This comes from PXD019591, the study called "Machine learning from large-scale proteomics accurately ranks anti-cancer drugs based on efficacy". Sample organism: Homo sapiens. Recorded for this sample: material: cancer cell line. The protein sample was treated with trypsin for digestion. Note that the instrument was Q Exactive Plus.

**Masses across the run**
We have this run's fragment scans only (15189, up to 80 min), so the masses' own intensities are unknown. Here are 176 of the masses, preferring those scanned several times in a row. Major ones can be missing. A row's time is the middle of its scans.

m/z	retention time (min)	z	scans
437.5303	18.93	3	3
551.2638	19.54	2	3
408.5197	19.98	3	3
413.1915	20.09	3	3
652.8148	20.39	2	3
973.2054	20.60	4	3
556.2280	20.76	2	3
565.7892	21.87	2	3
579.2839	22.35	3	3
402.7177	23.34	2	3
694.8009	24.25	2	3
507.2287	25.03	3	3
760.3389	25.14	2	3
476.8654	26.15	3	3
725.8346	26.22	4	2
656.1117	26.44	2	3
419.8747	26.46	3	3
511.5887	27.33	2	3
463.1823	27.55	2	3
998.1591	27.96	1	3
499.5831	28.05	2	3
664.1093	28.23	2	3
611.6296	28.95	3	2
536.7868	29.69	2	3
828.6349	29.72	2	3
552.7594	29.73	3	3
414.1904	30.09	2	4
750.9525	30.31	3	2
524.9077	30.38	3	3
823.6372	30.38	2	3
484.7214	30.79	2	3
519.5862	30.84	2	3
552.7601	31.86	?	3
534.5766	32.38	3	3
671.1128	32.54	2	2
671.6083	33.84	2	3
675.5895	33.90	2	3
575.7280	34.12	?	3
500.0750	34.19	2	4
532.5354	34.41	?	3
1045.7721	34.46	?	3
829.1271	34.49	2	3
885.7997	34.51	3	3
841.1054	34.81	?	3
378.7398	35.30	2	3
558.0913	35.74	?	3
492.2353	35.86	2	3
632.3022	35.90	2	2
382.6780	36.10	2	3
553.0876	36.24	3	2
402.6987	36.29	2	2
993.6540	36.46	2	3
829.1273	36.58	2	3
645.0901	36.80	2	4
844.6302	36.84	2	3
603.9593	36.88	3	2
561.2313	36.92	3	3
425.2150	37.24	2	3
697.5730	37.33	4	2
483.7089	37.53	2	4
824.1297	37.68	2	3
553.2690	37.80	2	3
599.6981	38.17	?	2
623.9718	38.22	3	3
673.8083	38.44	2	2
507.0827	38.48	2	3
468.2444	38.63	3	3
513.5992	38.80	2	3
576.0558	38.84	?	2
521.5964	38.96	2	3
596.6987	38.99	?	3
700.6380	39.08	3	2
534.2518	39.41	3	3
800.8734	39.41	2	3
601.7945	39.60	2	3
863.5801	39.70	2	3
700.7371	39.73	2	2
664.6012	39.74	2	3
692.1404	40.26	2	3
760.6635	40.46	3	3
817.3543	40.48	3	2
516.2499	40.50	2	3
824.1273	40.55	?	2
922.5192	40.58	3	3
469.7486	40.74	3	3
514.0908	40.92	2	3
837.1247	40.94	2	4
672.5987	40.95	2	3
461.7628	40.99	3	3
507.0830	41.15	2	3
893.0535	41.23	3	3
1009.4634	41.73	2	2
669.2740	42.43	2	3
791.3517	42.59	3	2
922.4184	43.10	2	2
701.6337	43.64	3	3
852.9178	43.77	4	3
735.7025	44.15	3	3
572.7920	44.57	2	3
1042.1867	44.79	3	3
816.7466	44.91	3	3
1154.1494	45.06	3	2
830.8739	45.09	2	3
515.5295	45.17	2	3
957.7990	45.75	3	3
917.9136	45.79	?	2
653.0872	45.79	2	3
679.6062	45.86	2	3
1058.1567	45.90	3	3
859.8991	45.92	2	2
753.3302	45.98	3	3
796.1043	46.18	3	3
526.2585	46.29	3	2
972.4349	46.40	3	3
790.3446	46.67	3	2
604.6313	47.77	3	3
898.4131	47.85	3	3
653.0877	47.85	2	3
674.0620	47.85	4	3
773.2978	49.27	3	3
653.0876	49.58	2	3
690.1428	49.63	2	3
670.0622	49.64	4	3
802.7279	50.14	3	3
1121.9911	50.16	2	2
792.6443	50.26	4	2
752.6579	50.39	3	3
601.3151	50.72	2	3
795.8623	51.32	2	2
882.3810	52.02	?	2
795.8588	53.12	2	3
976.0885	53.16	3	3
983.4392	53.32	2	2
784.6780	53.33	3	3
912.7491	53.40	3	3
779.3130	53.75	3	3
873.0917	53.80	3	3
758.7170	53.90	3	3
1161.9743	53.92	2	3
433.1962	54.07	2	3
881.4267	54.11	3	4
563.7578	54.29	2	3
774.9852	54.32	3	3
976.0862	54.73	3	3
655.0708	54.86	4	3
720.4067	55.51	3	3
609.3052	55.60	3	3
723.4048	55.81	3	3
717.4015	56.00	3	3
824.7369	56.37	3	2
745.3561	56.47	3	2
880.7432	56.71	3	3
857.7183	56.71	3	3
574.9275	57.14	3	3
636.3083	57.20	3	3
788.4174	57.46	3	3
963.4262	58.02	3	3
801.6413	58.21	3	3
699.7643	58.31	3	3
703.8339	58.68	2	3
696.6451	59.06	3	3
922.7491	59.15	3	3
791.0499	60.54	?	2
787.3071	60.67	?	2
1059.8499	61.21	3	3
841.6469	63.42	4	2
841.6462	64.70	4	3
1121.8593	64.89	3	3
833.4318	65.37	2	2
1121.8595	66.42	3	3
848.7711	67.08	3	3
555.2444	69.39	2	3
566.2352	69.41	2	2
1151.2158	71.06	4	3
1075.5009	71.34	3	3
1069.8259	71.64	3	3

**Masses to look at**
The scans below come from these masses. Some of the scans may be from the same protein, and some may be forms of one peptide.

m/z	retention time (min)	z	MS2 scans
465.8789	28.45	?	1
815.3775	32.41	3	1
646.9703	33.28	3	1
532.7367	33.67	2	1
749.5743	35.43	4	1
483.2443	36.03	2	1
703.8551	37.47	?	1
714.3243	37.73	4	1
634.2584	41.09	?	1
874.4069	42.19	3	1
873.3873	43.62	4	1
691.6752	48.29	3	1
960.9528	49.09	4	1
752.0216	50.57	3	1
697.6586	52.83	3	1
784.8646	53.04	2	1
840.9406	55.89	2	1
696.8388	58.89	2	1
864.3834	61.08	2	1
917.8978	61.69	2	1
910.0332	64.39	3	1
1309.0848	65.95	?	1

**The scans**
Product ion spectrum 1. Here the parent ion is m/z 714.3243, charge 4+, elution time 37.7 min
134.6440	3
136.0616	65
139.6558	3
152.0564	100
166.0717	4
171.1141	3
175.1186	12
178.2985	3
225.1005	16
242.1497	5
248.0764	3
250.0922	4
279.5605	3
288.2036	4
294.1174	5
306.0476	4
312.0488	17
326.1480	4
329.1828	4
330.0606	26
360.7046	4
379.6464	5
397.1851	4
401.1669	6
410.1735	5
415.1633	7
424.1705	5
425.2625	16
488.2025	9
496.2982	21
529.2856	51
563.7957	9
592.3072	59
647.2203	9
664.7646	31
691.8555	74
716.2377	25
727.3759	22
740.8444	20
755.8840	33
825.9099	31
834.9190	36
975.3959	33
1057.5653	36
Labelled peaks: 175.12 = y1, 288.20 = y2, 425.26 = y3, 496.30 = y4, 1057.57 = y9, 529.29 = y9^2, 740.84 = y14^2, 225.10 = b2, 647.22 = b6, 424.17 = b8^2, 975.40 = b9, 488.20 = b9^2, 563.80 = y10-98^2, 592.31 = y11-98^2, 691.86 = y14-98^2, 727.38 = y15-98^2, 755.88 = y16-98^2, 834.92 = y18-98^2, 294.12 = b3-18, 716.24 = b7-18, 415.16 = b8-18^2, 171.11 = internal-LG, 242.15 = internal-LQ, 329.18 = internal-SLQ
Sequence: SHSS[+79.9663]PASLQLGTGAGAAGS[+79.9663]PAQQHAHLR (possible, 50%) or SHS[+79.9663]SPASLQLGTGAGAAGS[+79.9663]PAQQHAHLR (possible, 45%)
Source protein: WW domain-containing transcription regulator protein 1 (WWTR1, Q9GZV5)

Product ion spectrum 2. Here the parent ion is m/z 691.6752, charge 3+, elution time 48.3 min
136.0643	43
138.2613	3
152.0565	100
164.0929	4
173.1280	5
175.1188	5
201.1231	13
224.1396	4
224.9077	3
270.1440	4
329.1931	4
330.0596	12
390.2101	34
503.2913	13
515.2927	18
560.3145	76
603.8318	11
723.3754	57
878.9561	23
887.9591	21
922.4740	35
Labelled peaks: 175.12 = y1, 390.21 = y4, 503.29 = y5, 560.31 = y6, 723.38 = y7, 201.12 = b2, 515.29 = b5, 887.96 = y19-98^2, 270.14 = b3-18, 173.13 = a2
Sequence: LSSARPGGLGS[+79.9663]SSLYGLGASR (unlikely, 35%) or LSSARPGGLGSS[+79.9663]SLYGLGASR (unlikely, 30%) or LSSARPGGLGSSS[+79.9663]LYGLGASR (unlikely, 20%)
Source protein: Keratin, type II cytoskeletal 7 (KRT7, P08729) (or a close relative)

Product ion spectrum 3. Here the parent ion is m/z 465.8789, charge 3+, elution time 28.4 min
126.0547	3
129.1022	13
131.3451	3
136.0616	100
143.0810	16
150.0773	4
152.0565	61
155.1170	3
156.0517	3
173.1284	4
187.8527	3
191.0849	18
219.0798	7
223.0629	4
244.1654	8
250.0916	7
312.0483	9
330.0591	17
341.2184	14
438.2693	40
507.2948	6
Labelled peaks: 244.17 = y2, 341.22 = y3, 438.27 = y4, 129.10 = y1-18, 507.29 = y5-98, 173.13 = a2
Sequence: LSMEDSKS[+79.9663]PPPK (likely, 70%) or LS[+79.9663]MEDSKSPPPK (unlikely, 10%) or LSMEDS[+79.9663]KSPPPK (unlikely, 10%)
Source protein: Regulation of nuclear pre-mRNA domain-containing protein 1B (RPRD1B, Q9NQG5)

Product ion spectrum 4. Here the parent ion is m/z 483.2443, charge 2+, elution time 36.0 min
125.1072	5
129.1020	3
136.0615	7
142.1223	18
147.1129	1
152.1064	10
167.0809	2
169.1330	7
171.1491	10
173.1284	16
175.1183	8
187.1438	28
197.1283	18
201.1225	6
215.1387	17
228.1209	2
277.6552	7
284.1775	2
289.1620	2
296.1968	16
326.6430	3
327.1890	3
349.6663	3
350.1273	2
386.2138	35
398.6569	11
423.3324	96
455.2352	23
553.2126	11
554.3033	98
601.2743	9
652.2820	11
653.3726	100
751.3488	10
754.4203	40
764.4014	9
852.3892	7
Labelled peaks: 175.12 = y1, 289.16 = y2, 386.21 = y3, 553.21 = y4, 652.28 = y5, 326.64 = y5^2, 751.35 = y6, 852.39 = y7, 215.14 = b2, 455.24 = y4-98, 228.12 = y4-98^2, 554.30 = y5-98, 277.66 = y5-98^2, 653.37 = y6-98, 327.19 = y6-98^2, 754.42 = y7-98, 197.13 = b2-18, 296.20 = b3-18, 187.14 = a2, 173.13 = internal-TV-28, 201.12 = internal-TV
Sequence: LTVVS[+79.9663]PNR (confident, 99%)
Source protein: HUWE1-associated protein modifying stress responses 1 (HAPSTR1, Q14CZ0)

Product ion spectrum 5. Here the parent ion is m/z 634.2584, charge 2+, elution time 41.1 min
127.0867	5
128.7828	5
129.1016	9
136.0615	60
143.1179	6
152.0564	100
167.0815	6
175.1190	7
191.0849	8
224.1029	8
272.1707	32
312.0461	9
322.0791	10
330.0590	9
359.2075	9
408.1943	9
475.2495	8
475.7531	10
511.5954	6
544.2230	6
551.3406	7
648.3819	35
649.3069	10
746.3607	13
Labelled peaks: 175.12 = y1, 272.17 = y2, 649.31 = y5, 746.36 = y6, 551.34 = y5-98, 648.38 = y6-98, 408.19 = y7-98^2, 322.08 = internal-PGS[+79.9663]
Sequence: EAPGS[+79.9663]PPLS[+79.9663]PR (confident, 99%)
Source protein: B-cell CLL/lymphoma 9-like protein (BCL9L, Q86UU0)

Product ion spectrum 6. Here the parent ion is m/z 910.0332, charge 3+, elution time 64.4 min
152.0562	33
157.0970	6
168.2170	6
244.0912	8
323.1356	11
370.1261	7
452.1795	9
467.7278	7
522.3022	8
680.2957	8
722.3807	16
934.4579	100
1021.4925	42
Labelled peaks: 522.30 = y4, 722.38 = y6, 934.46 = y8, 467.73 = y8^2, 1021.49 = y9, 323.14 = b3, 452.18 = b4, 244.09 = internal-NE
Sequence: [-17.0265]-QPNEGS[+79.9663]SSQEEEGPSTSPDAESLFR (unlikely, 20%) or [-17.0265]-QPNEGSSS[+79.9663]QEEEGPSTSPDAESLFR (unlikely, 20%) or [-17.0265]-QPNEGSS[+79.9663]SQEEEGPSTSPDAESLFR (unlikely, 20%) or [-17.0265]-QPNEGSSSQEEEGPS[+79.9663]TSPDAESLFR (unlikely, 20%) or other (unlikely, 20%)
Source protein: Melanoma-associated antigen 4 (MAGEA4, P43358), if the peptide is right

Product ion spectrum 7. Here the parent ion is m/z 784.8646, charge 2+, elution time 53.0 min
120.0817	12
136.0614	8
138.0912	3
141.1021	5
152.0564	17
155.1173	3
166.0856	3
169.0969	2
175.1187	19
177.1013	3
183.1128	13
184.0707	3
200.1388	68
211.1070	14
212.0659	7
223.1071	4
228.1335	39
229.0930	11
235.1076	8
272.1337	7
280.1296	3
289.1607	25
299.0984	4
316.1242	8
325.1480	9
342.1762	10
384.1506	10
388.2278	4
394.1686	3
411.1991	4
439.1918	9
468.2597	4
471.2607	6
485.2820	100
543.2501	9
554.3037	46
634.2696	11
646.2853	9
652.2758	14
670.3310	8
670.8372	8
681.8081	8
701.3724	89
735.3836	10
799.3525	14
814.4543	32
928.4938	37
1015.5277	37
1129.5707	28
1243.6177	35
Labelled peaks: 175.12 = y1, 289.16 = y2, 388.23 = y3, 485.28 = y4, 652.28 = y5, 799.35 = y6, 228.13 = b2, 342.18 = b3, 543.25 = b5, 272.13 = y2-17, 468.26 = y4-17, 554.30 = y5-98, 634.27 = y5-18, 701.37 = y6-98, 814.45 = y7-98, 928.49 = y8-98, 1015.53 = y9-98, 1129.57 = y10-98, 1243.62 = y11-98, 211.11 = b2-17, 325.15 = b3-17, 439.19 = b4-17, 200.14 = a2, 229.09 = internal-NN, 316.12 = internal-NNS, 120.08 = imm F
Sequence: NLNNSNLFS[+79.9663]PVNR (confident, 99%)
Source protein: Nuclear pore complex protein Nup98-Nup96 (NUP98, P52948)

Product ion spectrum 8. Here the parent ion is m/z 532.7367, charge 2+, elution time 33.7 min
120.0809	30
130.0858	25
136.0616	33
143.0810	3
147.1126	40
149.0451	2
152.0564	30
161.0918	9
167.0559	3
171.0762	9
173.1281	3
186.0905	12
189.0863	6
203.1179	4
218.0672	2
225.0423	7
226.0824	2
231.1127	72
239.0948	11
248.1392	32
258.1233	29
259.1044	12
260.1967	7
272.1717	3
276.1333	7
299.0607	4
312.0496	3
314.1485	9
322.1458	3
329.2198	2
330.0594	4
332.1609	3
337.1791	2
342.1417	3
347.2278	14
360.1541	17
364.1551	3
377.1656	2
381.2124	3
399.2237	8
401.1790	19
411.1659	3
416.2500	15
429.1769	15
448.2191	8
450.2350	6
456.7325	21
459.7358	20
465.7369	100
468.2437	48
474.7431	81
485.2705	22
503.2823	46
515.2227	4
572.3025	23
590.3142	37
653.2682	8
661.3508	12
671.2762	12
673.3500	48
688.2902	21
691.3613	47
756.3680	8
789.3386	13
Labelled peaks: 147.11 = y1, 260.20 = y2, 347.23 = y3, 688.29 = y6, 789.34 = y7, 276.13 = b2, 130.09 = y1-17, 329.22 = y3-18, 416.25 = y4-98, 503.28 = y5-98, 590.31 = y6-98, 691.36 = y7-98, 258.12 = b2-18, 259.10 = b2-17, 360.15 = b3-17, 248.14 = a2, 120.08 = imm F
Sequence: QFTSSS[+79.9663]SIK (likely, 80%) or QFTSS[+79.9663]SSIK (unlikely, 15%)
Source protein: Keratin, type I cytoskeletal 17 (KRT17, Q04695) (or a close relative), a common contaminant

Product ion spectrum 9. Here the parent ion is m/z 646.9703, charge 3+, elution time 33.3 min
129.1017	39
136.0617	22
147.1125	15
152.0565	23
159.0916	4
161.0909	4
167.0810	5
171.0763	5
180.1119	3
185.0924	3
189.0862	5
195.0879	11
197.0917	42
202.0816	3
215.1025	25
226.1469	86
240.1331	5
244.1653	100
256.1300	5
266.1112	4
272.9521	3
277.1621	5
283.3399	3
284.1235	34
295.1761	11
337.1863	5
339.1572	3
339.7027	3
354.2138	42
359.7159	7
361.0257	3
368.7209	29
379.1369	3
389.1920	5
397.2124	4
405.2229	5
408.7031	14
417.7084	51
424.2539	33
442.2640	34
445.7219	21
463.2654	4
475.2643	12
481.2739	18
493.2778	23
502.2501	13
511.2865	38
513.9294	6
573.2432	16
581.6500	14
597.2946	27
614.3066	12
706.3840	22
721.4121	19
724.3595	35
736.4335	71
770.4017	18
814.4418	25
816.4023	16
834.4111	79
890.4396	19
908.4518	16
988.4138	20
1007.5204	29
Labelled peaks: 147.11 = y1, 244.17 = y2, 442.26 = y4, 834.41 = y7, 417.71 = y7^2, 215.10 = b2, 129.10 = y1-18, 424.25 = y4-18, 511.29 = y5-98, 736.43 = y7-98, 816.40 = y7-18, 368.72 = y7-98^2, 408.70 = y7-18^2, 502.25 = y9-17^2, 770.40 = y14-98^2, 197.09 = b2-18, 284.12 = b3-18, 724.36 = b7-98, 908.45 = b9-98, 988.41 = b9-18, 1007.52 = b10-98, 614.31 = precursor-98^3, 161.09 = internal-TS-28, 167.08 = internal-SP-18, 171.08 = internal-TS-18, 185.09 = internal-SP, 189.09 = internal-TS, 354.21 = internal-PQK
Sequence: [+42.0106]-ATSPQKS[+79.9663]PSVPKS[+79.9663]PTPK (likely, 80%) or [+42.0106]-ATSPQKS[+79.9663]PSVPKSPT[+79.9663]PK (unlikely, 10%) or [+42.0106]-ATS[+79.9663]PQKSPSVPKS[+79.9663]PTPK (unlikely, 5%)
Source protein: Alpha-parvin (PARVA, Q9NVD7)

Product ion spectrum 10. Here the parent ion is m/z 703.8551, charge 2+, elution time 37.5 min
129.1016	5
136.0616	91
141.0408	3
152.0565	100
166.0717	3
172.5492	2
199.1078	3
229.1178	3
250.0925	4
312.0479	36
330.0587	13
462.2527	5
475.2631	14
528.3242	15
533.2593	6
Labelled peaks: 528.32 = y4, 533.26 = y9^2, 229.12 = b2, 129.10 = y1-18
Sequence: LDIPTGTT[+79.9663]PQRK (possible, 60%) or LDIPT[+79.9663]GTTPQRK (unlikely, 20%) or LDIPTGT[+79.9663]TPQRK (unlikely, 10%)
Source protein: Kinesin-like protein KIF11 (KIF11, P52732)

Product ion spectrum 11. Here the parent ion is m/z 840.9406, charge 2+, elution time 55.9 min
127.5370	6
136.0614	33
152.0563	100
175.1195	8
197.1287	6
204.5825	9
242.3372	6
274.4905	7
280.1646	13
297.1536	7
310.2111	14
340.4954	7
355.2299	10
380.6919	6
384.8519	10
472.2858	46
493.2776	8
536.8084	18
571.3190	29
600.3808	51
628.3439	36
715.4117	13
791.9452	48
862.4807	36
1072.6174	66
Labelled peaks: 175.12 = y1, 472.29 = y4, 600.38 = y5, 715.41 = y6, 862.48 = y7, 1072.62 = y9, 536.81 = y9^2, 571.32 = y10-98^2, 628.34 = y11-98^2, 197.13 = b2-18, 310.21 = b3-18
Sequence: LTLNS[+79.9663]PIFDKPLSR (confident, 99%)
Source protein: Cyclin-dependent kinase 16 (CDK16, Q00536)

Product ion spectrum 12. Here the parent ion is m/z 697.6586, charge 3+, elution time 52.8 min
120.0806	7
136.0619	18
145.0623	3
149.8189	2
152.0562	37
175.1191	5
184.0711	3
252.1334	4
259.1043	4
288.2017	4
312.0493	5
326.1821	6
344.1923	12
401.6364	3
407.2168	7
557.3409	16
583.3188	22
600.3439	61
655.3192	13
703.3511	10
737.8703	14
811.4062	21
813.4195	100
Labelled peaks: 175.12 = y1, 813.42 = y8, 407.22 = y8^2, 703.35 = y14^2, 145.06 = b2, 259.10 = b4, 737.87 = y15-98^2, 811.41 = y16-98^2, 184.07 = b3-18, 120.08 = imm F
Sequence: GSGGLFS[+79.9663]PSTAHVPDGALGQR (likely, 70%) or GSGGLFSPS[+79.9663]TAHVPDGALGQR (unlikely, 10%) or GSGGLFSPST[+79.9663]AHVPDGALGQR (unlikely, 5%)
Source protein: 182 kDa tankyrase-1-binding protein (TNKS1BP1, Q9C0C2)

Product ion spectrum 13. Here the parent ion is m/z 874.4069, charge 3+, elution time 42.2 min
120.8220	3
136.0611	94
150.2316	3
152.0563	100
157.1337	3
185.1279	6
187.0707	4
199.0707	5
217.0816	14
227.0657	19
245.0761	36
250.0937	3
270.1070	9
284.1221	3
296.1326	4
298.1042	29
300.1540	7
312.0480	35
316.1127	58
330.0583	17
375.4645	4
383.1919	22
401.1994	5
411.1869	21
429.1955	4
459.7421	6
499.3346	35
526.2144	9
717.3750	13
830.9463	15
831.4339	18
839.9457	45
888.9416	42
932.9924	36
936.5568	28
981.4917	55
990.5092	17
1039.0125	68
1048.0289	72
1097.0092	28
Labelled peaks: 499.33 = y4, 888.94 = y17^2, 1097.01 = y21^2, 245.08 = b2, 316.11 = b3, 429.20 = b4, 936.56 = y9-98, 839.95 = y17-98^2, 932.99 = y19-98^2, 990.51 = y20-98^2, 1048.03 = y21-98^2, 227.07 = b2-18, 298.10 = b3-18, 411.19 = b4-18, 526.21 = b5-18, 217.08 = a2, 401.20 = a4, 157.13 = internal-AL-28, 185.13 = internal-AL, 187.07 = internal-DA, 296.13 = internal-HAS, 300.15 = internal-DAL
Sequence: EDALDDSVSSSSVHASPLASS[+79.9663]PVRK (likely, 65%) or EDALDDSVSSSSVHASPLAS[+79.9663]SPVRK (unlikely, 20%) or other (unlikely, 15%)
Source protein: E3 SUMO-protein ligase RanBP2 (RANBP2, P49792) (or a close relative)

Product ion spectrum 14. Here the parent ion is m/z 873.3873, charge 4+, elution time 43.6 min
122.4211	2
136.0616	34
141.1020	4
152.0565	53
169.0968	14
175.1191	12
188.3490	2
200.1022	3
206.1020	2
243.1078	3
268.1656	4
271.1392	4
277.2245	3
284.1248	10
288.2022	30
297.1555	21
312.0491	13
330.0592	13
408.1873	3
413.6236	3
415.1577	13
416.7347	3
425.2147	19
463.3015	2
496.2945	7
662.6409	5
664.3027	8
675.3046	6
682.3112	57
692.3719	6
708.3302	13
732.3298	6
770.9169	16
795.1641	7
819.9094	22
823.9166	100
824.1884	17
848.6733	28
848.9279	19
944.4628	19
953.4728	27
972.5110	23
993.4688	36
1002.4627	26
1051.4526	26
Labelled peaks: 175.12 = y1, 972.51 = y9, 1051.45 = y18^2, 243.11 = b3, 415.16 = b5, 682.31 = b8, 819.91 = y15-98^2, 1002.46 = y18-98^2, 664.30 = b8-18, 268.17 = internal-PAV, 284.12 = internal-DPA, 297.16 = internal-PAQ, 425.21 = internal-PAQQ
Sequence: GGQGDPAVPAQQPADPST[+79.9663]PERQSS[+79.9663]PSGSEQLVR (unlikely, 30%) or GGQGDPAVPAQQPADPS[+79.9663]TPERQSS[+79.9663]PSGSEQLVR (unlikely, 15%) or GGQGDPAVPAQQPADPST[+79.9663]PERQS[+79.9663]SPSGSEQLVR (unlikely, 5%) or other (possible, 50%)
Source protein: Zinc finger protein 185 (ZNF185, O15231), if the peptide is right

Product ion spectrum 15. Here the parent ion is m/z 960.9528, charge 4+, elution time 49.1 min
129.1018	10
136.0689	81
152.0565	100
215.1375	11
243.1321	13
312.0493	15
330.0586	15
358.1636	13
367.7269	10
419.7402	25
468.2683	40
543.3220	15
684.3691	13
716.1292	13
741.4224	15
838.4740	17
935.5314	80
Labelled peaks: nothing assigned
Sequence: no peptide assigned

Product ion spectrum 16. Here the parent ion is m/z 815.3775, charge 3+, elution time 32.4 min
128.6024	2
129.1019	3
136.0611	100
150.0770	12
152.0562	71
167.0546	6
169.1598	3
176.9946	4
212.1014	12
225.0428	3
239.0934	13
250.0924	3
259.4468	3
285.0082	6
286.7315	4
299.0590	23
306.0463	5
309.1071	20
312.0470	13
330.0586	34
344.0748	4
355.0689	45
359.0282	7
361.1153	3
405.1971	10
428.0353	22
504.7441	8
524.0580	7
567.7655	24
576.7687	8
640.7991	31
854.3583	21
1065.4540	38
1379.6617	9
Labelled peaks: 854.36 = y8, 1065.45 = y10, 405.20 = b7^2, 504.74 = b9^2, 576.77 = b11^2, 640.80 = b13^2, 1379.66 = b14, 129.10 = y1-18, 567.77 = b11-18^2
Sequence: REHASIDAQSGAGVPNPSTSAS[+79.9663]PK (possible, 45%) or REHASIDAQSGAGVPNPSTS[+79.9663]ASPK (unlikely, 20%) or REHASIDAQSGAGVPNPS[+79.9663]TSASPK (unlikely, 10%) or REHASIDAQSGAGVPNPST[+79.9663]SASPK (unlikely, 10%)
Source protein: NAD-dependent protein deacetylase sirtuin-2 (SIRT2, Q8IXJ6)

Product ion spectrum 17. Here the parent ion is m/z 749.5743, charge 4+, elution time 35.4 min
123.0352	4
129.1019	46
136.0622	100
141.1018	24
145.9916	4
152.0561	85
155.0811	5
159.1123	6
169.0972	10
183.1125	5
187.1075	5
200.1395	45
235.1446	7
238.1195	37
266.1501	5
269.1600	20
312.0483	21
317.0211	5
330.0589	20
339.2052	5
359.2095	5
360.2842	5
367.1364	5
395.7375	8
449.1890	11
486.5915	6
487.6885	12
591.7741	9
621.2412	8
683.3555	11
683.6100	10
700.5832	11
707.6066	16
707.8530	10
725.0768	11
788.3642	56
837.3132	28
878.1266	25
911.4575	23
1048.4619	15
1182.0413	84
Labelled peaks: 449.19 = y3, 621.24 = y5, 837.31 = y7, 487.69 = y8^2, 200.14 = b2, 367.14 = b3, 1048.46 = y20-98^2, 1182.04 = y23-98^2, 183.11 = b2-17, 269.16 = b3-98, 725.08 = precursor-98^4, 266.15 = internal-PAP
Sequence: AKS[+79.9663]PAPGLASGDRPPSVS[+79.9663]SVHSEGDC[+57.0215]NR (unlikely, 25%) or AKS[+79.9663]PAPGLASGDRPPS[+79.9663]VSSVHSEGDC[+57.0215]NR (unlikely, 25%) or AKS[+79.9663]PAPGLASGDRPPSVSS[+79.9663]VHSEGDC[+57.0215]NR (unlikely, 20%) or AKS[+79.9663]PAPGLAS[+79.9663]GDRPPSVSSVHSEGDC[+57.0215]NR (unlikely, 20%)
Source protein: Nuclear receptor corepressor 2 (NCOR2, Q9Y618)

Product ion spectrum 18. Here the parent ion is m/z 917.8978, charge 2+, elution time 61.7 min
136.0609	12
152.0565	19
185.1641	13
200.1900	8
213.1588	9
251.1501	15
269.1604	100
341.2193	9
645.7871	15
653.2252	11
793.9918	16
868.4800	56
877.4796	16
Labelled peaks: 269.16 = y2, 213.16 = b2, 251.15 = y2-18, 645.79 = y11-98^2, 185.16 = a2
Sequence: LVSFHDDS[+79.9663]DEDLLHI (possible, 40%) or LVS[+79.9663]FHDDSDEDLLHI (unlikely, 15%) or other (possible, 45%)
Source protein: Cation-independent mannose-6-phosphate receptor (IGF2R, P11717), if the peptide is right

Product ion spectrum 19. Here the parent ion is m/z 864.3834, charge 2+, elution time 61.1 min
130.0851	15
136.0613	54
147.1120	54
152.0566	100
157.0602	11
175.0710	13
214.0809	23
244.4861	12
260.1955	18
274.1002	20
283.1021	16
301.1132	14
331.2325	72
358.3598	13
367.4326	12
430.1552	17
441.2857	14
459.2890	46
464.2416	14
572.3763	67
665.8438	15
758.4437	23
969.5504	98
Labelled peaks: 147.11 = y1, 260.20 = y2, 331.23 = y3, 459.29 = y4, 572.38 = y5, 758.44 = y6, 969.55 = y8, 175.07 = b2, 130.09 = y1-17, 157.06 = b2-18, 214.08 = b3-18, 301.11 = b4-18, 430.16 = b5-18, 274.10 = internal-GSE
Sequence: SSGSEGSS[+79.9663]PNWLQALK (likely, 70%) or SSGSEGS[+79.9663]SPNWLQALK (unlikely, 15%) or SSGS[+79.9663]EGSSPNWLQALK (unlikely, 10%) or SS[+79.9663]GSEGSSPNWLQALK (unlikely, 5%)
Source protein: 182 kDa tankyrase-1-binding protein (TNKS1BP1, Q9C0C2)

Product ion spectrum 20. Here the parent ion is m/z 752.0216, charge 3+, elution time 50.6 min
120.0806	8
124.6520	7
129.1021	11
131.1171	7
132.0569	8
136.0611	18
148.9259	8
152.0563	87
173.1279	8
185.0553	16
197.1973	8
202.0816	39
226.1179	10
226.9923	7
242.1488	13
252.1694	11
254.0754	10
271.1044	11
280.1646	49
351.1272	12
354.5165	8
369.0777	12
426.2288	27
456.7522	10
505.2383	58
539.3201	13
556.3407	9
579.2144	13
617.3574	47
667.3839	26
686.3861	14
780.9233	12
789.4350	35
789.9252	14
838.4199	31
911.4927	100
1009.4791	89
Labelled peaks: 617.36 = y6, 1009.48 = y9, 505.24 = y9^2, 838.42 = y15^2, 202.08 = b2, 369.08 = b3, 579.21 = b5, 129.10 = y1-18, 686.39 = y7-98, 911.49 = y9-98, 789.44 = y15-98^2, 185.06 = b2-17, 271.10 = b3-98, 226.12 = internal-QP, 242.15 = internal-IQ, 539.32 = internal-PSIQL
Sequence: SNS[+79.9663]PLPSIQLQPQS[+79.9663]PSASKK (probable, 90%)
Source protein: Protocadherin-1 (PCDH1, Q08174)

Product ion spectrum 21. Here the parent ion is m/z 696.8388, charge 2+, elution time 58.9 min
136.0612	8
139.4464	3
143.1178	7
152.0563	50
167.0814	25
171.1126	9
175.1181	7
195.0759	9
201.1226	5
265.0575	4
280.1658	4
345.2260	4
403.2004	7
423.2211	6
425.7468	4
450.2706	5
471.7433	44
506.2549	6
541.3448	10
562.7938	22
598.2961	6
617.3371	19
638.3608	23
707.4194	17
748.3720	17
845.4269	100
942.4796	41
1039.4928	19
Labelled peaks: 175.12 = y1, 345.23 = y3, 617.34 = y6, 748.37 = y7, 845.43 = y8, 423.22 = y8^2, 942.48 = y9, 471.74 = y9^2, 171.11 = b2, 506.25 = y10-98^2, 562.79 = y11-98^2, 450.27 = b5-98, 143.12 = a2, 265.06 = internal-S[+79.9663]P
Sequence: GLLS[+79.9663]PPMGQSGLR (confident, 99%)
Source protein: B-cell CLL/lymphoma 9-like protein (BCL9L, Q86UU0)

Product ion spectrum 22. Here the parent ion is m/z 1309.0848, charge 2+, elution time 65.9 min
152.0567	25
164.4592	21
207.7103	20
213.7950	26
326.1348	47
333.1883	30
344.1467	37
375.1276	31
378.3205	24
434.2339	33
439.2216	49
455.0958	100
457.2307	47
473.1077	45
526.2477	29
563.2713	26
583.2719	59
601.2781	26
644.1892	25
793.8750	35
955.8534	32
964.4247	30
Labelled peaks: 333.19 = y3, 434.23 = y4, 563.27 = y5, 344.15 = b3, 457.23 = b4, 601.28 = b6, 964.42 = y10-98, 326.13 = b3-18, 439.22 = b4-18, 526.25 = b5-18, 583.27 = b6-18
Sequence: [+42.0106]-AETLSGLGDSGAAGAAALSS[+79.9663]ASSETGTR (unlikely, 25%) or [+42.0106]-AETLSGLGDSGAAGAAALSSASS[+79.9663]ETGTR (unlikely, 20%) or [+42.0106]-AETLSGLGDSGAAGAAALSSAS[+79.9663]SETGTR (unlikely, 20%) or [+42.0106]-AETLSGLGDSGAAGAAALS[+79.9663]SASSETGTR (unlikely, 20%)
Source protein: Scaffold attachment factor B1 (SAFB, Q15424)

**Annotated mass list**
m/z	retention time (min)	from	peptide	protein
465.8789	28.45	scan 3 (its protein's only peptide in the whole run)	LSMEDSKS[+79.9663]PPPK (site uncertain)	RPRD1B (rests on one peptide)
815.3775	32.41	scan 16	REHASIDAQSGAGVPNPSTSAS[+79.9663]PK (site uncertain)	SIRT2
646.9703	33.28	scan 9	[+42.0106]-ATSPQKS[+79.9663]PSVPKS[+79.9663]PTPK (site uncertain)	PARVA
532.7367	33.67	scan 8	QFTSSS[+79.9663]SIK (site uncertain)	KRT17 (or a close relative), a contaminant
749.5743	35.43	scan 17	AKS[+79.9663]PAPGLASGDRPPSVS[+79.9663]SVHSEGDC[+57.0215]NR (site uncertain)	NCOR2
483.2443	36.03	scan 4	LTVVS[+79.9663]PNR	HAPSTR1
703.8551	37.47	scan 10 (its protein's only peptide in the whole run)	LDIPTGTT[+79.9663]PQRK (site uncertain)	KIF11 (rests on one peptide)
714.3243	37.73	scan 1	SHSS[+79.9663]PASLQLGTGAGAAGS[+79.9663]PAQQHAHLR (site uncertain)	WWTR1
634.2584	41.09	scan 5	EAPGS[+79.9663]PPLS[+79.9663]PR	BCL9L
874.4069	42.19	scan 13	EDALDDSVSSSSVHASPLASS[+79.9663]PVRK (site uncertain)	RANBP2 (or a close relative)
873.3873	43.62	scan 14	GGQGDPAVPAQQPADPST[+79.9663]PERQSS[+79.9663]PSGSEQLVR (only a guess)	ZNF185, if the peptide is right
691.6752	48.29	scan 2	LSSARPGGLGS[+79.9663]SSLYGLGASR (site uncertain)	KRT7 (or a close relative)
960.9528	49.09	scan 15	unassigned	-
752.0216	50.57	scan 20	SNS[+79.9663]PLPSIQLQPQS[+79.9663]PSASKK	PCDH1
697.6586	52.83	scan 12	GSGGLFS[+79.9663]PSTAHVPDGALGQR (site uncertain)	TNKS1BP1
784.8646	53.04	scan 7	NLNNSNLFS[+79.9663]PVNR	NUP98
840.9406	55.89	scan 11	LTLNS[+79.9663]PIFDKPLSR	CDK16
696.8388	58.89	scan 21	GLLS[+79.9663]PPMGQSGLR	BCL9L
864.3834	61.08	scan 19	SSGSEGSS[+79.9663]PNWLQALK (site uncertain)	TNKS1BP1
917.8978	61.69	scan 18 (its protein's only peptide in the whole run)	LVSFHDDS[+79.9663]DEDLLHI (only a guess)	IGF2R, if the peptide is right (rests on one peptide)
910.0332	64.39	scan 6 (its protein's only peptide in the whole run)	[-17.0265]-QPNEGS[+79.9663]SSQEEEGPSTSPDAESLFR (only a guess)	MAGEA4, if the peptide is right (rests on one peptide)
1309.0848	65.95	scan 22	[+42.0106]-AETLSGLGDSGAAGAAALSS[+79.9663]ASSETGTR (site uncertain)	SAFB

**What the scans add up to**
- Scans 5 and 21: 2 peptides of B-cell CLL/lymphoma 9-like protein (BCL9L, Q86UU0). These scans cover residues 17-27 and 747-759 of its 1499 residues.
- Scans 12 and 19: 2 peptides of 182 kDa tankyrase-1-binding protein (TNKS1BP1, Q9C0C2). These scans cover residues 1023-1043 and 1708-1723 of its 1729 residues.